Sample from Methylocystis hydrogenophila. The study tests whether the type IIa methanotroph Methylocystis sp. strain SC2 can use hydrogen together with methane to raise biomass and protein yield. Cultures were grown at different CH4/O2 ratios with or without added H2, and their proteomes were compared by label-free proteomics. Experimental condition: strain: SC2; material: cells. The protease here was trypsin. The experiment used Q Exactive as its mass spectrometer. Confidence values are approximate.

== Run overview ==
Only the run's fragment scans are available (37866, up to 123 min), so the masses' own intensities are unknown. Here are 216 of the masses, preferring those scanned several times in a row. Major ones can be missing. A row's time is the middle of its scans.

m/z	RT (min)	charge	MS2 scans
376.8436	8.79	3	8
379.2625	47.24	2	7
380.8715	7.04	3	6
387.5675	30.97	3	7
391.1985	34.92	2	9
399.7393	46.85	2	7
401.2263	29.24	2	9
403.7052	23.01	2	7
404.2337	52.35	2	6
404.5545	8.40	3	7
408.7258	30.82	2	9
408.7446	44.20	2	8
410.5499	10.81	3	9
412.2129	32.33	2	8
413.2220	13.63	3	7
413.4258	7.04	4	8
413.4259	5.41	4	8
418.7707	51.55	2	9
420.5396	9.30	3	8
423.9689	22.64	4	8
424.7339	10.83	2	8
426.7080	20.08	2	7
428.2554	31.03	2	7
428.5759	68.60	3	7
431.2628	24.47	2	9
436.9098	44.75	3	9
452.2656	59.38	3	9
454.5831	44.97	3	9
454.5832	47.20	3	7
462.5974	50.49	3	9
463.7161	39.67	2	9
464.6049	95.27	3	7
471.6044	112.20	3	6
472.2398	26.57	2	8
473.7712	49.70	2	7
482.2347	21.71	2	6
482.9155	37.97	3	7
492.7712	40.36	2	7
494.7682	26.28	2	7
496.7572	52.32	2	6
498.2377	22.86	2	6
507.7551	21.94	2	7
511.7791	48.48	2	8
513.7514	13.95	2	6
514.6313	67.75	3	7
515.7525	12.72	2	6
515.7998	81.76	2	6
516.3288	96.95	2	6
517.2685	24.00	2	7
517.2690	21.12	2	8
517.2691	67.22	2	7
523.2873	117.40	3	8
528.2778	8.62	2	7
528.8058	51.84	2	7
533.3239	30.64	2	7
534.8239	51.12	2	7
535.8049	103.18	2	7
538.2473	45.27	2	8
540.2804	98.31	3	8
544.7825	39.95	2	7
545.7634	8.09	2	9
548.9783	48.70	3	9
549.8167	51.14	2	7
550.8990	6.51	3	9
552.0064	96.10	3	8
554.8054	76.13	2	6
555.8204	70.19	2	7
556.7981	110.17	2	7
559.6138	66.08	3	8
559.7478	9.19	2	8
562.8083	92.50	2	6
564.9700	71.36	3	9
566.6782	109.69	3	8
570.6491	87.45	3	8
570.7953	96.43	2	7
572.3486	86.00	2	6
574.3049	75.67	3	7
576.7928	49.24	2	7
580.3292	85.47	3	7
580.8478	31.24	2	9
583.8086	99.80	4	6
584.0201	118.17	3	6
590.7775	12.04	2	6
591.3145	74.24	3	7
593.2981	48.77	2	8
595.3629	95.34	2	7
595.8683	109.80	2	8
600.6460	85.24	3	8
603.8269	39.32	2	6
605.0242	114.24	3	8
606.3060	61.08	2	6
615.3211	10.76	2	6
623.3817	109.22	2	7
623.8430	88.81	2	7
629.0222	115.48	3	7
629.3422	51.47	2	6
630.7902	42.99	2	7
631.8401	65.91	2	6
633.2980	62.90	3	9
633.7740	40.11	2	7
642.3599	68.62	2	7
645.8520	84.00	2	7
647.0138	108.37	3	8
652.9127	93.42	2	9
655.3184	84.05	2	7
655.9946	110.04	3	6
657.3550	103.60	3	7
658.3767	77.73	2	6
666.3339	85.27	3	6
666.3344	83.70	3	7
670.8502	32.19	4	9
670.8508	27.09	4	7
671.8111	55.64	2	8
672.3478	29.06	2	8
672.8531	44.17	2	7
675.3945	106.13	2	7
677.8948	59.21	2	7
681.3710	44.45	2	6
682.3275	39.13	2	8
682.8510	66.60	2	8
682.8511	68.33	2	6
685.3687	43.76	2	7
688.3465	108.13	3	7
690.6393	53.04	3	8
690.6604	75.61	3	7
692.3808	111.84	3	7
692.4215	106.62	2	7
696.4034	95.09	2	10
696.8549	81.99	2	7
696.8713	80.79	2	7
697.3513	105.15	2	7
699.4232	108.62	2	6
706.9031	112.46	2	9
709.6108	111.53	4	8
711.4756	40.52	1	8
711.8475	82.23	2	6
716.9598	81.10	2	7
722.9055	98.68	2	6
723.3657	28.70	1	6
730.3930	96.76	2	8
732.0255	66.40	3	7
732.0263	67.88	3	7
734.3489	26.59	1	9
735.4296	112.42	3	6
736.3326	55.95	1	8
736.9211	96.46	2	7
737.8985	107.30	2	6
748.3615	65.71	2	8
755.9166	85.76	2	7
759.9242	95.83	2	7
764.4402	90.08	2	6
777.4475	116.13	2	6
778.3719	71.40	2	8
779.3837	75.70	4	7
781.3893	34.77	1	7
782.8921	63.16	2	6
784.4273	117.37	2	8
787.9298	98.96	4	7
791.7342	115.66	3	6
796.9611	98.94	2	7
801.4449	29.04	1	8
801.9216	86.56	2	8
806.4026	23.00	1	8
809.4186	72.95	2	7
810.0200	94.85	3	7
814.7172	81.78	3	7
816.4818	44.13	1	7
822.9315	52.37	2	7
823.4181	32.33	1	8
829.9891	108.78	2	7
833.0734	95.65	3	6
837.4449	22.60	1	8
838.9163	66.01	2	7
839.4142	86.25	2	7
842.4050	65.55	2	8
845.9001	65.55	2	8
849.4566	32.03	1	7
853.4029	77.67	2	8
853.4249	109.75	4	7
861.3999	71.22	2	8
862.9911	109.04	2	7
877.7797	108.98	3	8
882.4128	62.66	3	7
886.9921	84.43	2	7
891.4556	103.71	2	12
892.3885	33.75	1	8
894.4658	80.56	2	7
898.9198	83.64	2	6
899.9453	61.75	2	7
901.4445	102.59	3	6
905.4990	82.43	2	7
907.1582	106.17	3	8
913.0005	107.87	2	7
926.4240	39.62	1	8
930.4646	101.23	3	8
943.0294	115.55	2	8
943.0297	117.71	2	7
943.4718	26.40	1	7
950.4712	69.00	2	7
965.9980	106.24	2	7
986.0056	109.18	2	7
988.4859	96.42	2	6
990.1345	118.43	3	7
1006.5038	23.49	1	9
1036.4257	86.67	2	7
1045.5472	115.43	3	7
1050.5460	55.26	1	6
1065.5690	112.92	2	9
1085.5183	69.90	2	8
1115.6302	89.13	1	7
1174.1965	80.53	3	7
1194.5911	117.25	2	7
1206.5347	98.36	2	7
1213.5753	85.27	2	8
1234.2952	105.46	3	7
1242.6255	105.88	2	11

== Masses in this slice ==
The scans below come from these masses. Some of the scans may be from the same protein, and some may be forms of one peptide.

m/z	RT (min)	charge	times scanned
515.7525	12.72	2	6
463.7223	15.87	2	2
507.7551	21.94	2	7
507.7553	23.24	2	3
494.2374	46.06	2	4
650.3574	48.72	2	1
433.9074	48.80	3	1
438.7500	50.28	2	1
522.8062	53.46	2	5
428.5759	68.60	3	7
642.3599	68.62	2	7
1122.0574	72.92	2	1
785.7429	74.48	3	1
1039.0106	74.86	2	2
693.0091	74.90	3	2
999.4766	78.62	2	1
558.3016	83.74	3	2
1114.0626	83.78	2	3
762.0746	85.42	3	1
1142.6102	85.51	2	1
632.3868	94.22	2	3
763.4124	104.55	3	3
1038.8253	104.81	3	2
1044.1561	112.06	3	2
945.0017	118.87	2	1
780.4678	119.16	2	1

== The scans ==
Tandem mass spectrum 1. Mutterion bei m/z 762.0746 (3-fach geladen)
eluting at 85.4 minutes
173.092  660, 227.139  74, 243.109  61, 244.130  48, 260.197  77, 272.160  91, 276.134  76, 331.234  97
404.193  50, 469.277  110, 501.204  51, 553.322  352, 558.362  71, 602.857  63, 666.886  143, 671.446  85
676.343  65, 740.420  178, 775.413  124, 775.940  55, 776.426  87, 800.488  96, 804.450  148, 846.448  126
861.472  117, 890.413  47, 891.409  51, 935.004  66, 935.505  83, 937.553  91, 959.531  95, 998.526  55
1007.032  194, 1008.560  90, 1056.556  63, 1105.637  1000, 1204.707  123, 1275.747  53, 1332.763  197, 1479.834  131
Proposed sequence: TAVGSFNGAFGAVPAHELGAVAIK (prob. 0.99)
Annotation:
1105.637: y11
173.092: b2
553.322: y11 2+
1332.763: y14
1007.032: y21 2+
740.420: y15 2+
804.450: y17 2+
666.886: y14 2+
1479.834: y15
1204.707: y12
861.472: y18 2+
469.277: y9 2+
331.234: y3
800.488: y8
937.553: y9
272.160: b3
671.446: y7
935.505: y19 2+ iso1
260.197: y2
276.134: int(GAF)
558.362: y6
935.004: y19 2+
602.857: y12 2+
243.109: int(NGA)
998.526: y21-NH3 2+
775.940: y16 2+
1275.747: y13
244.130: int(VGS)

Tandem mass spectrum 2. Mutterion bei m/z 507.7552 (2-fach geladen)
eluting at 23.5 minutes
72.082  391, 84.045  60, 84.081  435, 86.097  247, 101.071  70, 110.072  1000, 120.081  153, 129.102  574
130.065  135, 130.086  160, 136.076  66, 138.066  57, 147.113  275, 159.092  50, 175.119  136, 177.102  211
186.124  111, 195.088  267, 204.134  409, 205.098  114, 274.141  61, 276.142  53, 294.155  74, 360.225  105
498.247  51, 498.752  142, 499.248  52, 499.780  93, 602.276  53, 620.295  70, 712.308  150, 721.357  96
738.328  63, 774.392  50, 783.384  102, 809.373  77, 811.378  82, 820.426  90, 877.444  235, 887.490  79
Proposed sequence: HGVTMEGVGK (prob. 0.99)
Annotation:
110.072: immonium H
129.102: y1-H2O
84.081: immonium K-NH3
204.134: y2
72.082: immonium V
147.113: y1
195.088: b2
877.444: y9
130.086: y1-NH3
712.308: b7
498.752: parent-H2O 2+
186.124: y2-H2O
360.225: y4
783.384: a8
721.357: y7
820.426: y8
811.378: b8
294.155: b3
84.045: immonium E-H2O
276.142: b3-H2O
499.248: parent-NH3 2+

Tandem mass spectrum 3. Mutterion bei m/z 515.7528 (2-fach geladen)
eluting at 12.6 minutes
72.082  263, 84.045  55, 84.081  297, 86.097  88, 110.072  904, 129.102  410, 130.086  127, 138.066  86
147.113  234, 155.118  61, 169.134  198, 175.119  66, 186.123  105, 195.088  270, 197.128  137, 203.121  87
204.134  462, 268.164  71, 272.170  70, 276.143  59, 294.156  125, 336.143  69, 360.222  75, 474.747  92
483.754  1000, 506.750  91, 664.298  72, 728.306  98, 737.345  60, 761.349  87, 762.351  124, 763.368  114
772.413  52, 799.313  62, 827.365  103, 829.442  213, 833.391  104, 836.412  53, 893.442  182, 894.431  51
Compared with scan 2, the neutral mass is about 16.00 Da heavier. The peaks in common include that scan's b2, b3, y1, y2 and y4. Moved by the same mass: that scan's b7 to 728.306, b8 to 827.365, y7 to 737.345, y8 to 836.412, y9 to 893.442.
Proposed sequence: HGVTM[+15.9949]EGVGK (prob. 0.99)
Annotation:
483.754: parent-CH4SO 2+
110.072: immonium H
204.134: y2
129.102: y1-H2O
84.081: immonium K-NH3
195.088: b2
72.082: immonium V
147.113: y1
829.442: y9-CH4SO
893.442: y9
130.086: y1-NH3
294.156: b3
763.368: b8-CH4SO
186.123: y2-H2O
827.365: b8
728.306: b7
506.750: parent-H2O 2+
360.222: y4
336.143: b6 2+
737.345: y7
276.143: b3-H2O
84.045: immonium E-H2O
836.412: y8
772.413: y8-CH4SO

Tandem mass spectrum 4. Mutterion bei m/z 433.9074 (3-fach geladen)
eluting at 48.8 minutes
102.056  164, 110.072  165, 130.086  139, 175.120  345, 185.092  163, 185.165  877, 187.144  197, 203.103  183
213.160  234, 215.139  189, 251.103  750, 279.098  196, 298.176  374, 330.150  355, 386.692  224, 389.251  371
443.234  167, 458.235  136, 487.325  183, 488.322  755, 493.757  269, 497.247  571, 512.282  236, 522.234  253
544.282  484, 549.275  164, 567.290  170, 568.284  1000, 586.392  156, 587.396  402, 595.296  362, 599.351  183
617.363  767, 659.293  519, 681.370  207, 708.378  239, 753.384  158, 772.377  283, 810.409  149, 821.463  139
Proposed sequence: VLTTLLHEM[+15.9949]AR (prob. 0.99)
Annotation:
185.165: a2
659.293: y5
544.282: y9 2+
595.296: y5-CH4SO
330.150: y5 2+
175.120: y1
772.377: y6
493.757: y8 2+
522.234: y4
708.378: y6-CH4SO
512.282: y9-CH4SO 2+
213.160: b2
386.692: y6 2+
443.234: y7 2+
110.072: immonium H
102.056: immonium E
821.463: y7-CH4SO
458.235: y4-CH4SO

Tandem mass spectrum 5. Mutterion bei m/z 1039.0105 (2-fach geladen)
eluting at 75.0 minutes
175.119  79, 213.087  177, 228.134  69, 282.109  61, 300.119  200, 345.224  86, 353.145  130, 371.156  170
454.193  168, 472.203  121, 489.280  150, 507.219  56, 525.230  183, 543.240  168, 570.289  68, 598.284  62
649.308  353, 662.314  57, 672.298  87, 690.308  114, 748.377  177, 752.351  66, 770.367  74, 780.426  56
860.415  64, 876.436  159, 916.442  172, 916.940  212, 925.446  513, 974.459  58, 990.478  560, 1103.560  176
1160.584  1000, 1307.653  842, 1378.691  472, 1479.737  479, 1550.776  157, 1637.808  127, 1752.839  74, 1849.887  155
Proposed sequence: AGVPDSATAFGINQVC[+57.0215]GSGLR (prob. 0.99)
Annotation:
1160.584: y11
1307.653: y12
990.478: y9
925.446: y18 2+
1479.737: y14
1378.691: y13
649.308: y6
916.940: y18-NH3 2+
300.119: int(PDS)
748.377: y7
213.087: int(PD)
1103.560: y10
916.442: y18-H2O 2+
371.156: int(PDSA)
543.240: int(PDSATA)
876.436: y8
1550.776: y15
1849.887: y18
489.280: y5
1637.808: y16
472.203: int(PDSAT)
345.224: y3
175.119: y1
1752.839: y17
770.367: b9
228.134: b3
570.289: a7
752.351: b9-H2O
598.284: b7
282.109: int(PDS-H2O)
974.459: b11

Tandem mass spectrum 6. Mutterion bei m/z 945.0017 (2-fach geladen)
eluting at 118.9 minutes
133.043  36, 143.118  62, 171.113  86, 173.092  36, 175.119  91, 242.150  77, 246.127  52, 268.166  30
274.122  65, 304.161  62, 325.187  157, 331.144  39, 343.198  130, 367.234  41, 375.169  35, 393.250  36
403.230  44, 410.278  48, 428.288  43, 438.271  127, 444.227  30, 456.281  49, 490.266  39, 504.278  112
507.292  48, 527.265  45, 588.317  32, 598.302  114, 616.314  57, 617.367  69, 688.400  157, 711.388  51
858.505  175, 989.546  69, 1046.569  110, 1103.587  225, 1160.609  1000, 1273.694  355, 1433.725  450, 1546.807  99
Proposed sequence: GLATLC[+57.0215]IGGGMGIALTVER (prob. 0.99)
Annotation:
1160.609: y12
1433.725: y14
1273.694: y13
1103.587: y11
858.505: y8
325.187: b4-H2O
688.400: y6
343.198: b4
438.271: b5-H2O
598.302: b6-H2O
504.278: y4
1046.569: y10
1546.807: y15
175.119: y1
171.113: b2
242.150: b3
989.546: y9
617.367: y5
274.122: int(LC[+57.0215])
304.161: y2
143.118: a2
616.314: b6
246.127: int(LC[+57.0215]-CO)
711.388: b7-H2O
456.281: b5
403.230: y3
428.288: a5
331.144: int(C[+57.0215]IG)
173.092: int(AT)
133.043: immonium C(cam)
375.169: int(TLC[+57.0215])
588.317: a6
444.227: int(LC[+57.0215]IG)

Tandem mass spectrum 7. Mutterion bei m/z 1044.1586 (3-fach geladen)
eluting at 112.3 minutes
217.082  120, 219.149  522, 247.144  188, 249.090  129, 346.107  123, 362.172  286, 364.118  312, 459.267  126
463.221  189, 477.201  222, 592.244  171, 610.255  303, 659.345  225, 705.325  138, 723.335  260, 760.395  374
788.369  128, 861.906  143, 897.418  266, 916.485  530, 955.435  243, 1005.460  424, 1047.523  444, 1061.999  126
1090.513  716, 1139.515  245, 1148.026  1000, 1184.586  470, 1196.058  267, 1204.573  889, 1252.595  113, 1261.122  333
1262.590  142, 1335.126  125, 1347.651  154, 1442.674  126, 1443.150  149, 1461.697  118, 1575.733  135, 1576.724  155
Proposed sequence: FVDTM[+15.9949]IIDGLTDAFNNYHMGVTAENVAR (prob. 0.99)
Annotation:
1148.026: y21 2+
1204.573: y22 2+
1090.513: y20 2+
916.485: y9
219.149: a2
1184.586: y11
1047.523: y10
1005.460: y18 2+
760.395: y7
1261.122: y23 2+
364.118: int(DTM[+15.9949])
610.255: b5
362.172: b3
1196.058: y22-NH3 2+
897.418: y16 2+
723.335: b6
1139.515: y21-NH3 2+
659.345: y6
477.201: int(DTM[+15.9949]I)
463.221: b4
247.144: b2
592.244: b5-H2O
1576.724: y14 iso1
1347.651: y12
1443.150: b26 2+
861.906: y15 2+
705.325: b6-H2O
1575.733: y14
249.090: int(TM[+15.9949])
788.369: y14 2+
1061.999: y19 2+
1442.674: y26 2+
459.267: y4
346.107: int(DTM[+15.9949]-H2O)
217.082: int(DT)
1461.697: y13
1252.595: y23-NH3 2+

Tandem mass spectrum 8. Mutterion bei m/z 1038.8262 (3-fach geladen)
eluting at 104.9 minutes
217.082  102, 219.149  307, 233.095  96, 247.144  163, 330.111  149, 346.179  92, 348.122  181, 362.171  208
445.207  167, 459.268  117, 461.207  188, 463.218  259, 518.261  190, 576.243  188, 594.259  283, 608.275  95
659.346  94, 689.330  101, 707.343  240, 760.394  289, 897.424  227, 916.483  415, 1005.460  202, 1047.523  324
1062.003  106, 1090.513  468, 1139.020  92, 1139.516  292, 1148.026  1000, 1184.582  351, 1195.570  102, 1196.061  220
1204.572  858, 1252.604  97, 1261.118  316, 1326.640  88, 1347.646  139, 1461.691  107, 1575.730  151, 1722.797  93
Against scan 7, the neutral mass is about 16.00 Da lighter. Recurring here: scan 7's y14, y16 2+, y18 2+, y19 2+, y20 2+, y21 2+, y22 2+ and y23 2+. Shifted by that mass: that scan's b5 to 594.259, b6 to 707.343.
Proposed sequence: FVDTMIIDGLTDAFNNYHMGVTAENVAR (prob. 0.99)
Annotation:
1148.026: y21 2+
1204.572: y22 2+
1090.513: y20 2+
916.483: y9
1184.582: y11
1047.523: y10
1261.118: y23 2+
219.149: a2
1139.516: y21-NH3 2+
760.394: y7
594.259: b5
463.218: b4
707.343: b6
897.424: y16 2+
1196.061: y22-NH3 2+
362.171: b3
1005.460: y18 2+
461.207: int(DTMI)
576.243: b5-H2O
348.122: int(DTM)
445.207: b4-H2O
247.144: b2
1575.730: y14
330.111: int(DTM-H2O)
1347.646: y12
459.268: y4
1461.691: y13
1062.003: y19 2+
1195.570: y22-H2O 2+
217.082: int(DT)
689.330: b6-H2O
1252.604: y23-NH3 2+
233.095: int(TM)
659.346: y6
1722.797: y15
346.179: int(TMI)
1139.020: y21-H2O 2+
1326.640: y24 2+

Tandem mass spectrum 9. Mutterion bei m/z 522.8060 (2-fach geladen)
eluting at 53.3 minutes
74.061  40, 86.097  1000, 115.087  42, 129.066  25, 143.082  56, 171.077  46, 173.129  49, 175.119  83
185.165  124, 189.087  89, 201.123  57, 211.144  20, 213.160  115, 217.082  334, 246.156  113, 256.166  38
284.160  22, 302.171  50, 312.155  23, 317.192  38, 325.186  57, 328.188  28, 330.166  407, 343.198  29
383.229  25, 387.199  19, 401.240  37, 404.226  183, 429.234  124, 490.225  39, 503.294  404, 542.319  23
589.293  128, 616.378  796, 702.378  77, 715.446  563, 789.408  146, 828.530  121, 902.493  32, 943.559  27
Proposed sequence: TDIVIVSAAR (prob. 0.99)
Annotation:
86.097: immonium L/I
616.378: y6
715.446: y7
330.166: b3
503.294: y5
217.082: b2
404.226: y4
185.165: int(IV-CO)
429.234: b4
828.530: y8
213.160: int(IV)
246.156: y2
189.087: a2
175.119: y1
143.082: int(AA)
302.171: a3
115.087: int(AA-CO)
74.061: a1
317.192: y3
401.240: a4
328.188: int(DIV)
943.559: y9
312.155: b3-H2O
542.319: b5
387.199: y4-NH3

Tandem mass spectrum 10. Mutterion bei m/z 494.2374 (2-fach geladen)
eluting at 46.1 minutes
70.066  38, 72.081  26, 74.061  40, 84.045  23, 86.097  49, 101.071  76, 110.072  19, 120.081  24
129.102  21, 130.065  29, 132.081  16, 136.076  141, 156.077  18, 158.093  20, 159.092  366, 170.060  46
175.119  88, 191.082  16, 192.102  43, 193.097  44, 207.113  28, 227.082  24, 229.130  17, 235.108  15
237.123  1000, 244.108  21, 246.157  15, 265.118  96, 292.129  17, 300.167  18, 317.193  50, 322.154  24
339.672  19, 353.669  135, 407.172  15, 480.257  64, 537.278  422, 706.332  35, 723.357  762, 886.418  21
Proposed sequence: TYWGYAAR (prob. 0.99)
Annotation:
237.123: a2
723.357: y6
537.278: y5
159.092: immonium W
136.076: immonium Y
353.669: y6-NH3 2+
265.118: b2
175.119: y1
480.257: y4
317.193: y3
74.061: a1
706.332: y6-NH3
207.113: int(YA-CO)
886.418: y7
244.108: int(WG)
158.093: y1-NH3
300.167: y3-NH3
229.130: y2-NH3
292.129: int(GYA)
235.108: int(YA)
407.172: int(YWG)
246.157: y2

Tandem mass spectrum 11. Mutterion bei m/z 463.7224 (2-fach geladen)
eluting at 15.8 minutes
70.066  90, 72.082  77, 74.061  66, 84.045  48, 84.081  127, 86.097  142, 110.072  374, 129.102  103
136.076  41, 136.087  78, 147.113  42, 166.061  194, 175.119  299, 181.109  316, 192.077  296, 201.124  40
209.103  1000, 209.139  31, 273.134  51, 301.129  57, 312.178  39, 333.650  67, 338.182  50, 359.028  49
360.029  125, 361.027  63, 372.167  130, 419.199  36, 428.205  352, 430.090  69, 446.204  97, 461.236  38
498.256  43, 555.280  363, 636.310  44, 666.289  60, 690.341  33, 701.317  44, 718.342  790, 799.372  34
Proposed sequence: AHYGWHR (prob. 0.99)
Annotation:
209.103: b2
718.342: y5
110.072: immonium H
555.280: y4
428.205: y6 2+
181.109: a2
175.119: y1
372.167: b3
301.129: int(HY)
273.134: int(HY-CO)
701.317: y5-NH3
498.256: y3
136.076: immonium Y
312.178: y2

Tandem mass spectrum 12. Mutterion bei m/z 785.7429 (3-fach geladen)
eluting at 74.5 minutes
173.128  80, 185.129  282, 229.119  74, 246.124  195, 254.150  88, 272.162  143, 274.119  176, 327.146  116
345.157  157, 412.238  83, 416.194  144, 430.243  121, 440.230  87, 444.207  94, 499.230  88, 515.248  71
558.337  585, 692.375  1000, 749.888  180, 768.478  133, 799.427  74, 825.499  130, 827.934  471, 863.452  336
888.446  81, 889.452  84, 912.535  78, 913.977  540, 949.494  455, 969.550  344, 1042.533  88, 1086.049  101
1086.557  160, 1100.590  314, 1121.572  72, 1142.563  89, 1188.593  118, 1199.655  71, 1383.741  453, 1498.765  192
Proposed sequence: IASWATAGVDPSVMGSGPIPASRK (prob. 0.99)
Annotation:
692.375: y14 2+
558.337: y5
913.977: y19 2+
827.934: y17 2+
949.494: y20 2+
1383.741: y14
969.550: y10
863.452: y18 2+
1100.590: y11
185.129: b2
246.124: int(SW-CO)
1498.765: y15
749.888: y15 2+
274.119: int(SW)
1086.557: y22 2+ iso1
345.157: int(ASW)
416.194: int(ASWA)
272.162: b3
768.478: y7
825.499: y8
327.146: int(ASW-H2O)
1086.049: y22 2+
1042.533: y21 2+
254.150: b3-H2O
440.230: b4-H2O
912.535: y9
799.427: y16 2+
1121.572: y23 2+
1199.655: y12

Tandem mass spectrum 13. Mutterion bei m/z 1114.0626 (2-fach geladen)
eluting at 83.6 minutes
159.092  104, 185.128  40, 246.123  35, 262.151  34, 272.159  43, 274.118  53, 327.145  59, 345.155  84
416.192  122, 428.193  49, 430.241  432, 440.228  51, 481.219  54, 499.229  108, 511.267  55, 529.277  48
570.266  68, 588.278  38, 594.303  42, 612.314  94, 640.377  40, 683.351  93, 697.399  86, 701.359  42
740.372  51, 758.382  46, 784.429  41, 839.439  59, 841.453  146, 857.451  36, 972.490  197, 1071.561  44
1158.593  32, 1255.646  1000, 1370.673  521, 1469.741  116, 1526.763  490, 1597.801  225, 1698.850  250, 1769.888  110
Compared with scan 12, the neutral mass is about 128.10 Da lighter. The peaks in common include that scan's b2 and b3. Shifted by that mass: that scan's y5 to 430.241 (y4 here), y7 to 640.377 (y6 here), y8 to 697.399 (y7 here), y9 to 784.429 (y8 here), y10 to 841.453 (y9 here).
Proposed sequence: IASWATAGVDPSVMGSGPIPASR (prob. 0.99)
Annotation:
1370.673: y14
1526.763: y16
430.241: y4
1698.850: y18
1597.801: y17
841.453: y9
416.192: int(ASWA)
1469.741: y15
1769.888: y19
159.092: immonium W
612.314: b6-H2O
683.351: b7-H2O
697.399: y7
345.155: int(ASW)
839.439: b9-H2O
327.145: int(ASW-H2O)
511.267: b5-H2O
274.118: int(SW)
440.228: b4-H2O
740.372: b8-H2O
529.277: b5
758.382: b8
1071.561: y11
272.159: b3
701.359: b7
784.429: y8
640.377: y6
185.128: b2
857.451: b9
246.123: int(SW-CO)
262.151: y2
1158.593: y12

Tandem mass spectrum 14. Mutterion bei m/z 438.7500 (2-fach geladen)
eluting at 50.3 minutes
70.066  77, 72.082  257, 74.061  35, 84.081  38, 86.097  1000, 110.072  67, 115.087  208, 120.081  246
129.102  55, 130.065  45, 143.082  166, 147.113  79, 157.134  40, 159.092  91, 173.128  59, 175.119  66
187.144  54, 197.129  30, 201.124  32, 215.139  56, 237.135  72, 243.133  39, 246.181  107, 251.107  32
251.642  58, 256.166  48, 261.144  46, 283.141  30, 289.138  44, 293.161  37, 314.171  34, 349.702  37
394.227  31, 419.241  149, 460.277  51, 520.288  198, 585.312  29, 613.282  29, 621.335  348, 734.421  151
Proposed sequence: AALTTPFR (prob. 0.99)
Annotation:
86.097: immonium L/I
621.335: y5
120.081: immonium F
115.087: a2
520.288: y4
143.082: b2
734.421: y6
419.241: y3
70.066: immonium P
175.119: y1
251.642: y4-H2O 2+
215.139: int(LT)
187.144: int(LT-CO)
256.166: b3
74.061: immonium T
394.227: y7-H2O 2+
197.129: int(LT-H2O)

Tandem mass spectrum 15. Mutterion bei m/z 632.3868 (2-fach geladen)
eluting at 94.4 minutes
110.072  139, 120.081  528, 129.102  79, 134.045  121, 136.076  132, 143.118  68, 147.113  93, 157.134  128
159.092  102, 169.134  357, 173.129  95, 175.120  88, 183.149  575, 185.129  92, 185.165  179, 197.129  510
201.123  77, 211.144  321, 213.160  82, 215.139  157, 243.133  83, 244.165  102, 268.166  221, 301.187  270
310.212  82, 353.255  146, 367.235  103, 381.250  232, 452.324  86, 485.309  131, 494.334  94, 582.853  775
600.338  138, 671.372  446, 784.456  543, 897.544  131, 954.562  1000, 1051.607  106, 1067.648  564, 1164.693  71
Proposed sequence: VPLGLLADAIGPK (prob. 0.99)
Annotation:
954.562: y10
582.853: y12 2+
183.149: int(PL-CO)
1067.648: y11
784.456: y8
197.129: b2
671.372: y7
169.134: a2
211.144: int(PL)
301.187: y3
381.250: int(PLGL)
268.166: int(PLG)
600.338: y6
485.309: y5
897.544: y9
157.134: int(LA-CO)
367.235: b4
244.165: y2
494.334: int(PLGLL)
147.113: y1
185.129: int(LA)
310.212: b3
129.102: y1-H2O
1164.693: y12

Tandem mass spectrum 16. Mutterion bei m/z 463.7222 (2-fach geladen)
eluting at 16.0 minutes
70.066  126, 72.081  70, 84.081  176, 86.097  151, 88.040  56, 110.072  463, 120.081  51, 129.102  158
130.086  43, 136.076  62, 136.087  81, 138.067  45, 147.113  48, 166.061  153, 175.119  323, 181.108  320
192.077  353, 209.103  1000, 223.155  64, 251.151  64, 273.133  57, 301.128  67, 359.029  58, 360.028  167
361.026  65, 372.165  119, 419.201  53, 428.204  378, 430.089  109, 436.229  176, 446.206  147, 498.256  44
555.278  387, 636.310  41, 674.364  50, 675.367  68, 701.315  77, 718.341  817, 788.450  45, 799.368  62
Same precursor as scan 11 and at about the same time. Shared peaks include that scan's b2, b3, y1, y3, y4, y5 and y6 2+.
Proposed sequence: AHYGWHR (prob. 0.99)
Annotation:
209.103: b2
718.341: y5
110.072: immonium H
555.278: y4
428.204: y6 2+
175.119: y1
181.108: a2
372.165: b3
701.315: y5-NH3
301.128: int(HY)
136.076: immonium Y
273.133: int(HY-CO)
498.256: y3

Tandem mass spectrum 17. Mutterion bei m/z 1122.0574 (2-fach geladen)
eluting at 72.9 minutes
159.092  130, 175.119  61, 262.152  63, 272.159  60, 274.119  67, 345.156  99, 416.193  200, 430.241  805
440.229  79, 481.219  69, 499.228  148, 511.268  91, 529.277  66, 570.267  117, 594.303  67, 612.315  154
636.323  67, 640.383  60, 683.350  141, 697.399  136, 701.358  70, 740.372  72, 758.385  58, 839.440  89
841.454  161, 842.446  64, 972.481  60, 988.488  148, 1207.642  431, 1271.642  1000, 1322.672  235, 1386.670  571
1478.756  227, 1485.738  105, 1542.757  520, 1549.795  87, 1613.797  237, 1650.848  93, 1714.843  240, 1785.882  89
Relative to scan 13, the neutral mass is about 15.99 Da heavier. Recurring here: that scan's b5, b7, b8, y2, y4, y6, y7 and y9. Moved by the same mass: that scan's y14 to 1386.670, y15 to 1485.738, y16 to 1542.757, y17 to 1613.797, y18 to 1714.843.
Proposed sequence: IASWATAGVDPSVM[+15.9949]GSGPIPASR (prob. 0.99)
Annotation:
1271.642: y13
430.241: y4
1386.670: y14
1542.757: y16
1207.642: y13-CH4SO
1714.843: y18
1613.797: y17
1322.672: y14-CH4SO
1478.756: y16-CH4SO
416.193: int(ASWA)
841.454: y9
612.315: b6-H2O
988.488: y10
683.350: b7-H2O
697.399: y7
159.092: immonium W
1485.738: y15
345.156: int(ASW)
1650.848: y18-CH4SO
511.268: b5-H2O
1785.882: y19
839.440: b9-H2O
1549.795: y17-CH4SO
440.229: b4-H2O
740.372: b8-H2O
701.358: b7
636.323: y13 2+
274.119: int(SW)
529.277: b5
262.152: y2
175.119: y1
272.159: b3
640.383: y6
972.481: b10
758.385: b8

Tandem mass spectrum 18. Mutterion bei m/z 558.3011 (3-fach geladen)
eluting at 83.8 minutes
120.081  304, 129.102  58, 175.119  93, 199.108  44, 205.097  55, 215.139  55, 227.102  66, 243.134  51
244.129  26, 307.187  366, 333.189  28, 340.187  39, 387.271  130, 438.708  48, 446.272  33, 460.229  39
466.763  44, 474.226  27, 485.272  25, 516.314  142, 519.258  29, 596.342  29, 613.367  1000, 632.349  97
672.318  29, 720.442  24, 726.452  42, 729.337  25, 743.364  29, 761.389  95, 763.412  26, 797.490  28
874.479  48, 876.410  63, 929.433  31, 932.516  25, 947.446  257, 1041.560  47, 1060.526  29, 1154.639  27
Proposed sequence: unassigned

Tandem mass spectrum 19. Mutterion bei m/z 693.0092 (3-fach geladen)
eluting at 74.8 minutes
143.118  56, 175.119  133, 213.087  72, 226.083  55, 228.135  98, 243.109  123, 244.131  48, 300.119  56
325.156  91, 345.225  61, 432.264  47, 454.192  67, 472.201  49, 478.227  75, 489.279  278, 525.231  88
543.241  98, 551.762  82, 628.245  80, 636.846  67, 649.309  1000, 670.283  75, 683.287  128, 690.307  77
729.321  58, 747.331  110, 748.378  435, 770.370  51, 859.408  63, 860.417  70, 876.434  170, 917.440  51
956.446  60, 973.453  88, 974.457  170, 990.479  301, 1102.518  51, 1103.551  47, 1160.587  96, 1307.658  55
Same neutral mass as scan 5, at another charge and at about the same time. Shared peaks include that scan's y3, y5, y6, y7, y8, y9, y11 and y12.
Proposed sequence: AGVPDSATAFGINQVC[+57.0215]GSGLR (prob. 0.99)
Annotation:
649.309: y6
748.378: y7
990.479: y9
489.279: y5
876.434: y8
974.457: b11
175.119: y1
243.109: int(NQ)
228.135: b3
543.241: int(PDSATA)
1160.587: y11
325.156: y6 2+
973.453: y9-NH3
213.087: int(PD)
860.417: y8-NH3 iso1
859.408: y8-NH3
345.225: y3
956.446: b11-H2O
300.119: int(PDS)
1307.658: y12
770.370: b9
917.440: b10
472.201: int(PDSAT)
244.131: int(ATA)

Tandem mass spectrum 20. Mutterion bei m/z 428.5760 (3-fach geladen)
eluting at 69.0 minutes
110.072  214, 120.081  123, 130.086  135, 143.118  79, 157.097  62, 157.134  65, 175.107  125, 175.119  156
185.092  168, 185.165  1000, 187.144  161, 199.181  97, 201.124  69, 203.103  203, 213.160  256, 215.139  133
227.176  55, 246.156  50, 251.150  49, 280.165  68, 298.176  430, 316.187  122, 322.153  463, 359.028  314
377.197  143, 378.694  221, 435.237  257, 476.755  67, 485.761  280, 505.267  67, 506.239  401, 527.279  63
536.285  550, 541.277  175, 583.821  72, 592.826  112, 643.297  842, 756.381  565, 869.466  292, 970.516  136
Relative to scan 4, the neutral mass is about 15.99 Da lighter. Shared peaks include scan 4's b2 and y1. Shifted by that mass, divided by the ion's charge: scan 4's y4 to 506.239, y5 to 643.297, y5 2+ to 322.153, y6 to 756.381, y6 2+ to 378.694.
Proposed sequence: VLTTLLHEMAR (prob. 0.99)
Annotation:
185.165: a2
643.297: y5
756.381: y6
536.285: y9 2+
322.153: y5 2+
298.176: int(LTT-H2O)
506.239: y4
869.466: y7
485.761: y8 2+
435.237: y7 2+
213.160: b2
378.694: y6 2+
110.072: immonium H
203.103: int(TT)
185.092: int(TT-H2O)
187.144: int(LT-CO)
175.119: y1
377.197: y3
970.516: y8
215.139: int(LT)
175.107: int(TT-CO)
316.187: int(LTT)
592.826: y10 2+
199.181: int(LL-CO)
583.821: y10-H2O 2+
476.755: y8-H2O 2+
527.279: y9-H2O 2+
227.176: int(LL)
246.156: y2
251.150: int(LH)

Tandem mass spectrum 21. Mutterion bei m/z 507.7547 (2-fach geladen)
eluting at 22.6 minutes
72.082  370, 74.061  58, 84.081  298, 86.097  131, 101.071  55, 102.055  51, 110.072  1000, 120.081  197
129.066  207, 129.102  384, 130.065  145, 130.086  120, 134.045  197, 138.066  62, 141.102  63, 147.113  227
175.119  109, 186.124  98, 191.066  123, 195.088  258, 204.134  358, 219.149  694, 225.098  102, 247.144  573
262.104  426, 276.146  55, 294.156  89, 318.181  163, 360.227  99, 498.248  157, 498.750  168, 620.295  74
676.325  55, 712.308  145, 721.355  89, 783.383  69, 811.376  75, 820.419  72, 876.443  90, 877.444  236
The same precursor as scan 2. Recurring here: that scan's b7, b8, y1, y2, y4, y7, y8 and y9.
Proposed sequence: HGVTMEGVGK (prob. 0.99)
Annotation:
110.072: immonium H
129.102: y1-H2O
72.082: immonium V
204.134: y2
84.081: immonium K-NH3
195.088: b2
877.444: y9
147.113: y1
498.750: parent-H2O 2+
712.308: b7
130.086: y1-NH3
360.227: y4
186.124: y2-H2O
294.156: b3
721.355: y7
811.376: b8
820.419: y8
783.383: a8
74.061: immonium T
276.146: b3-H2O
102.055: immonium E

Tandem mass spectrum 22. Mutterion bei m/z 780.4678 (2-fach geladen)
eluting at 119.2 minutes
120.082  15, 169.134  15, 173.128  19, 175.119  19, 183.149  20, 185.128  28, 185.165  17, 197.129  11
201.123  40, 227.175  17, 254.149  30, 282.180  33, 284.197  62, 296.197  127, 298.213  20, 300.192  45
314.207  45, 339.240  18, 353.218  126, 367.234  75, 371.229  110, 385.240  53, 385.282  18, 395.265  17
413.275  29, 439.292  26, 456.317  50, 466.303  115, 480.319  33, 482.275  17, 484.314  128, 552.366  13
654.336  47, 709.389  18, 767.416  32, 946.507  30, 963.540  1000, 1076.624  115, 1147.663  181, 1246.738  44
Proposed sequence: LSLVAIPVLGGAFFR (prob. 0.99)
Annotation:
963.540: y9
1147.663: y11
484.314: b5
296.197: b3-H2O
1076.624: y10
466.303: b5-H2O
371.229: int(SLVA)
367.234: int(PVLG)
284.197: int(LVA)
456.317: a5
654.336: y6
300.192: int(SLV)
314.207: b3
1246.738: y12
201.123: b2
282.180: int(AIP)
767.416: y7
946.507: y9-NH3
413.275: b4
185.128: int(AI)
173.128: a2
175.119: y1
385.282: a4
395.265: b4-H2O
482.275: y9 2+
169.134: int(PV-CO)
120.082: immonium F
197.129: int(PV)

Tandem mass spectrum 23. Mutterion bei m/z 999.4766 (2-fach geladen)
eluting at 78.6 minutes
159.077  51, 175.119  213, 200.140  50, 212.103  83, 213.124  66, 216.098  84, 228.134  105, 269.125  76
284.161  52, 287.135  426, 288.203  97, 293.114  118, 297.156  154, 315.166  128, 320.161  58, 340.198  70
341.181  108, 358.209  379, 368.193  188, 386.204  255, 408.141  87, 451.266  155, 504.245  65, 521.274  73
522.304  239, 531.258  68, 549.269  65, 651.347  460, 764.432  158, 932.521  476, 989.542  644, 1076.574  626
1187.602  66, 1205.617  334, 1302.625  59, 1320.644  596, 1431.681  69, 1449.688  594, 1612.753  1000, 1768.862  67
Proposed sequence: ASAGVYEDESGPAIEAYLR (prob. 0.99)
Annotation:
1612.753: y14
989.542: y9
1076.574: y10
1320.644: y12
1449.688: y13
932.521: y8
651.347: y5
287.135: b4
358.209: a5
1205.617: y11
386.204: b5
522.304: y4
175.119: y1
368.193: b5-H2O
764.432: y6
451.266: y3
315.166: int(SAGV)
293.114: int(YE)
228.134: int(AGV)
288.203: y2
408.141: int(YED)
216.098: int(SAG)
212.103: b3-H2O
269.125: b4-H2O
521.274: a6
1431.681: y13-H2O
531.258: b6-H2O
1187.602: y11-H2O
549.269: b6
1302.625: y12-H2O
320.161: int(GVY)
159.077: b2

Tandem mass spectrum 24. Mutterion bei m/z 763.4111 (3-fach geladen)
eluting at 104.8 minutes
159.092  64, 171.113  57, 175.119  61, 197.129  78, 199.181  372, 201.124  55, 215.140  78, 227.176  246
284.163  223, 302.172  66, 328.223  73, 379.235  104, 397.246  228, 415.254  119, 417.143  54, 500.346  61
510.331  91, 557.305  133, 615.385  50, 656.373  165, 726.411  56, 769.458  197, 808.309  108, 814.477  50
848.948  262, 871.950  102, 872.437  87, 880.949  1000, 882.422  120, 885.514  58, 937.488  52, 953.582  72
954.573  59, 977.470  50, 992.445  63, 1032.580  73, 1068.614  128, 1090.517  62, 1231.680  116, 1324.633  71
Proposed sequence: VADLDLIEANEAFAAQALAVNK isolated at M+2 (prob. 0.60)
Annotation:
1032.580: y10
885.514: y9
171.113: b2
726.411: y7-NH3
615.385: y6
814.477: y8

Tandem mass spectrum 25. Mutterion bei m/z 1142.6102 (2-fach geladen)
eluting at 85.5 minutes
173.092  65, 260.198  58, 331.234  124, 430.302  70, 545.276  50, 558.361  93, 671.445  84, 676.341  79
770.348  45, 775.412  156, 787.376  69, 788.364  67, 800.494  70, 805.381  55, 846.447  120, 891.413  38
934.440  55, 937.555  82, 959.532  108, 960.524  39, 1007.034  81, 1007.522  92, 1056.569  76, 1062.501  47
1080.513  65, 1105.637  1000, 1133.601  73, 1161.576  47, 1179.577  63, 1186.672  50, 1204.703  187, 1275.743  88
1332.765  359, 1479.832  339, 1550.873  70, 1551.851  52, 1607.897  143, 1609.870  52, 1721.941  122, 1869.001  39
The same neutral mass as scan 1, at another charge and at about the same time. Recurring here: that scan's y8, y9, y11, y12, y13, y14, y15 and y21 2+.
Proposed sequence: TAVGSFNGAFGAVPAHELGAVAIK (prob. 0.99)
Annotation:
1105.637: y11
1332.765: y14
1479.832: y15
1204.703: y12
1607.897: y17
331.234: y3
1721.941: y18
558.361: y6
1275.743: y13
671.445: y7
937.555: y9
1007.034: y21 2+
1056.569: y22 2+
1133.601: parent-H2O 2+
800.494: y8
430.302: y4
1550.873: y16
787.376: b9-H2O
788.364: b9-NH3
173.092: b2
1080.513: b12
1179.577: b13
260.198: y2
934.440: b10-H2O
805.381: b9
545.276: b6-H2O
1062.501: b12-H2O
1161.576: b13-H2O
1869.001: y19

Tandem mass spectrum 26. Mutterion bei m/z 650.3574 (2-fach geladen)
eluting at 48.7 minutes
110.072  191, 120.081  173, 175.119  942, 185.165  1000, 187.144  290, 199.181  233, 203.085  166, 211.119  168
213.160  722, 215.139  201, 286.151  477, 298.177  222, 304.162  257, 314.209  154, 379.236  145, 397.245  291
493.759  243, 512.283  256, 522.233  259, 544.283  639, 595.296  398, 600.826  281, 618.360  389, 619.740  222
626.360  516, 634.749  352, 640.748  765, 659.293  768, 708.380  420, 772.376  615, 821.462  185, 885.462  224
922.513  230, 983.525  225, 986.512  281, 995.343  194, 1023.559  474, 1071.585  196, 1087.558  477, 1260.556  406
Same neutral mass as scan 4, in a different charge state and at about the same time. Shared peaks include scan 4's b2, y1, y4, y5, y6, y8 2+ and y9 2+.
Proposed sequence: VLTTLLHEM[+15.9949]AR (prob. 0.99)
Annotation:
185.165: a2
175.119: y1
659.293: y5
213.160: b2
544.283: y9 2+
772.376: y6
1087.558: y9
1023.559: y9-CH4SO
708.380: y6-CH4SO
595.296: y5-CH4SO
618.360: parent-CH4SO 2+
397.245: b4-H2O
187.144: int(LT-CO)
986.512: y8
600.826: y10 2+
522.233: y4
512.283: y9-CH4SO 2+
493.759: y8 2+
922.513: y8-CH4SO
885.462: y7
215.139: int(LT)
110.072: immonium H
821.462: y7-CH4SO
314.209: b3

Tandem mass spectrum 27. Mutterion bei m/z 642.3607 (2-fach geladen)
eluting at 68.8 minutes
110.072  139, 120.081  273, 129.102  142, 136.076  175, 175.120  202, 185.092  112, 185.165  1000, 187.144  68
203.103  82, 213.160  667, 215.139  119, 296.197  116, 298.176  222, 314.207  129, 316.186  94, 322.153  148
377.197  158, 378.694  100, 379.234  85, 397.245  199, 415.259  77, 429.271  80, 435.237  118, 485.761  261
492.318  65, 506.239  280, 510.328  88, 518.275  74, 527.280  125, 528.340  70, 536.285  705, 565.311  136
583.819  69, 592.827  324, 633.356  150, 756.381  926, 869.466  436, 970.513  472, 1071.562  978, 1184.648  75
The same neutral mass as scan 20, in a different charge state and at about the same time. Recurring here: that scan's y6, y6 2+, y7, y7 2+, y8, y8 2+, y9 2+ and y10 2+.
Proposed sequence: VLTTLLHEMAR (prob. 0.99)
Annotation:
185.165: a2
1071.562: y9
756.381: y6
536.285: y9 2+
213.160: b2
970.513: y8
869.466: y7
592.827: y10 2+
506.239: y4
485.761: y8 2+
298.176: int(LTT-H2O)
175.120: y1
397.245: b4-H2O
377.197: y3
633.356: parent-H2O 2+
322.153: y5 2+
110.072: immonium H
314.207: b3
527.280: y9-H2O 2+
215.139: int(LT)
435.237: y7 2+
296.197: b3-H2O
185.092: int(TT-H2O)
378.694: y6 2+
316.186: int(LTT)
510.328: b5-H2O
203.103: int(TT)
429.271: int(LTTL)
415.259: b4
1184.648: y10
528.340: b5
583.819: y10-H2O 2+
187.144: int(LT-CO)

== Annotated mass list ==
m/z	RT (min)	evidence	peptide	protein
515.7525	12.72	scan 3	HGVTM[+15.9949]EGVGK	Beta-ketothiolase (A0A3G8M3U8)
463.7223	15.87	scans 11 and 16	AHYGWHR	Uncharacterized protein (A0ABX6EC90)
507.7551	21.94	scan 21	HGVTMEGVGK	Beta-ketothiolase (A0A3G8M3U8)
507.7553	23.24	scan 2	HGVTMEGVGK	Beta-ketothiolase (A0A3G8M3U8)
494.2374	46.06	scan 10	TYWGYAAR	Uncharacterized protein (A0ABX6EC90)
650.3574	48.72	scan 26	VLTTLLHEM[+15.9949]AR	Beta-ketothiolase (A0A3G8M3U8)
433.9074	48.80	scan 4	VLTTLLHEM[+15.9949]AR	Beta-ketothiolase (A0A3G8M3U8)
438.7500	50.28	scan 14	AALTTPFR	Molybdopterin adenylyltransferase (A0ABX6EFD9)
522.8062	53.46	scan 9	TDIVIVSAAR	Beta-ketothiolase (A0A3G8M3U8)
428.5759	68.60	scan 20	VLTTLLHEMAR	Beta-ketothiolase (A0A3G8M3U8)
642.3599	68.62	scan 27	VLTTLLHEMAR	Beta-ketothiolase (A0A3G8M3U8)
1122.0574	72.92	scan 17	IASWATAGVDPSVM[+15.9949]GSGPIPASR	a variant or close relative of Beta-ketothiolase (A0A3G8M3U8)
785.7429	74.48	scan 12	IASWATAGVDPSVMGSGPIPASRK	a variant or close relative of Beta-ketothiolase (A0A3G8M3U8)
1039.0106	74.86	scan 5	AGVPDSATAFGINQVC[+57.0215]GSGLR	Beta-ketothiolase (A0A3G8M3U8)
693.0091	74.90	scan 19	AGVPDSATAFGINQVC[+57.0215]GSGLR	Beta-ketothiolase (A0A3G8M3U8)
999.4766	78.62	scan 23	ASAGVYEDESGPAIEAYLR	Molybdopterin adenylyltransferase (A0ABX6EFD9)
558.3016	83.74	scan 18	unknown	-
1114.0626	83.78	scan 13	IASWATAGVDPSVMGSGPIPASR	a variant or close relative of Beta-ketothiolase (A0A3G8M3U8)
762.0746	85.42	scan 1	TAVGSFNGAFGAVPAHELGAVAIK	Beta-ketothiolase (A0A3G8M3U8)
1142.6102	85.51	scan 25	TAVGSFNGAFGAVPAHELGAVAIK	Beta-ketothiolase (A0A3G8M3U8)
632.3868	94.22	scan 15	VPLGLLADAIGPK	NarK/NasA family nitrate transporter (A0ABX6EJ11)
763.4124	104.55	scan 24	VADLDLIEANEAFAAQALAVNK isolated at M+2 (uncertain)	Beta-ketothiolase (A0A3G8M3U8), if the peptide is right
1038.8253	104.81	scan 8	FVDTMIIDGLTDAFNNYHMGVTAENVAR	Beta-ketothiolase (A0A3G8M3U8)
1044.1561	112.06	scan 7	FVDTM[+15.9949]IIDGLTDAFNNYHMGVTAENVAR	Beta-ketothiolase (A0A3G8M3U8)
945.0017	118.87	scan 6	GLATLC[+57.0215]IGGGMGIALTVER	Beta-ketothiolase (A0A3G8M3U8)
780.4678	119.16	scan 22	LSLVAIPVLGGAFFR	NarK/NasA family nitrate transporter (A0ABX6EJ11)

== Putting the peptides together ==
- Scans 1, 2, 3, 4, 5, 6, 7, 8, 9, 12, 13, 17, 19, 20, 21, 25, 26 and 27: 9 peptides of Beta-ketothiolase (EHO51_03030, A0A3G8M3U8, Methylocystis rosea) or of its close relatives. Scan 24 may belong here too.
- Scans 10, 11 and 16: 2 peptides of Uncharacterized protein (F7D13_00330, A0ABX6EC90, Methylocystis rosea). These scans cover residues 39-45 and 60-67 of its 155 residues.
- Scans 14 and 23: 2 peptides of Molybdopterin adenylyltransferase (F7D13_00275, A0ABX6EFD9, Methylocystis rosea). These scans cover residues 19-45 of its 181 residues.
- Scans 15 and 22: 2 peptides of NarK/NasA family nitrate transporter (F7D13_10510, A0ABX6EJ11, Methylocystis rosea). These scans cover residues 51-78 of its 420 residues.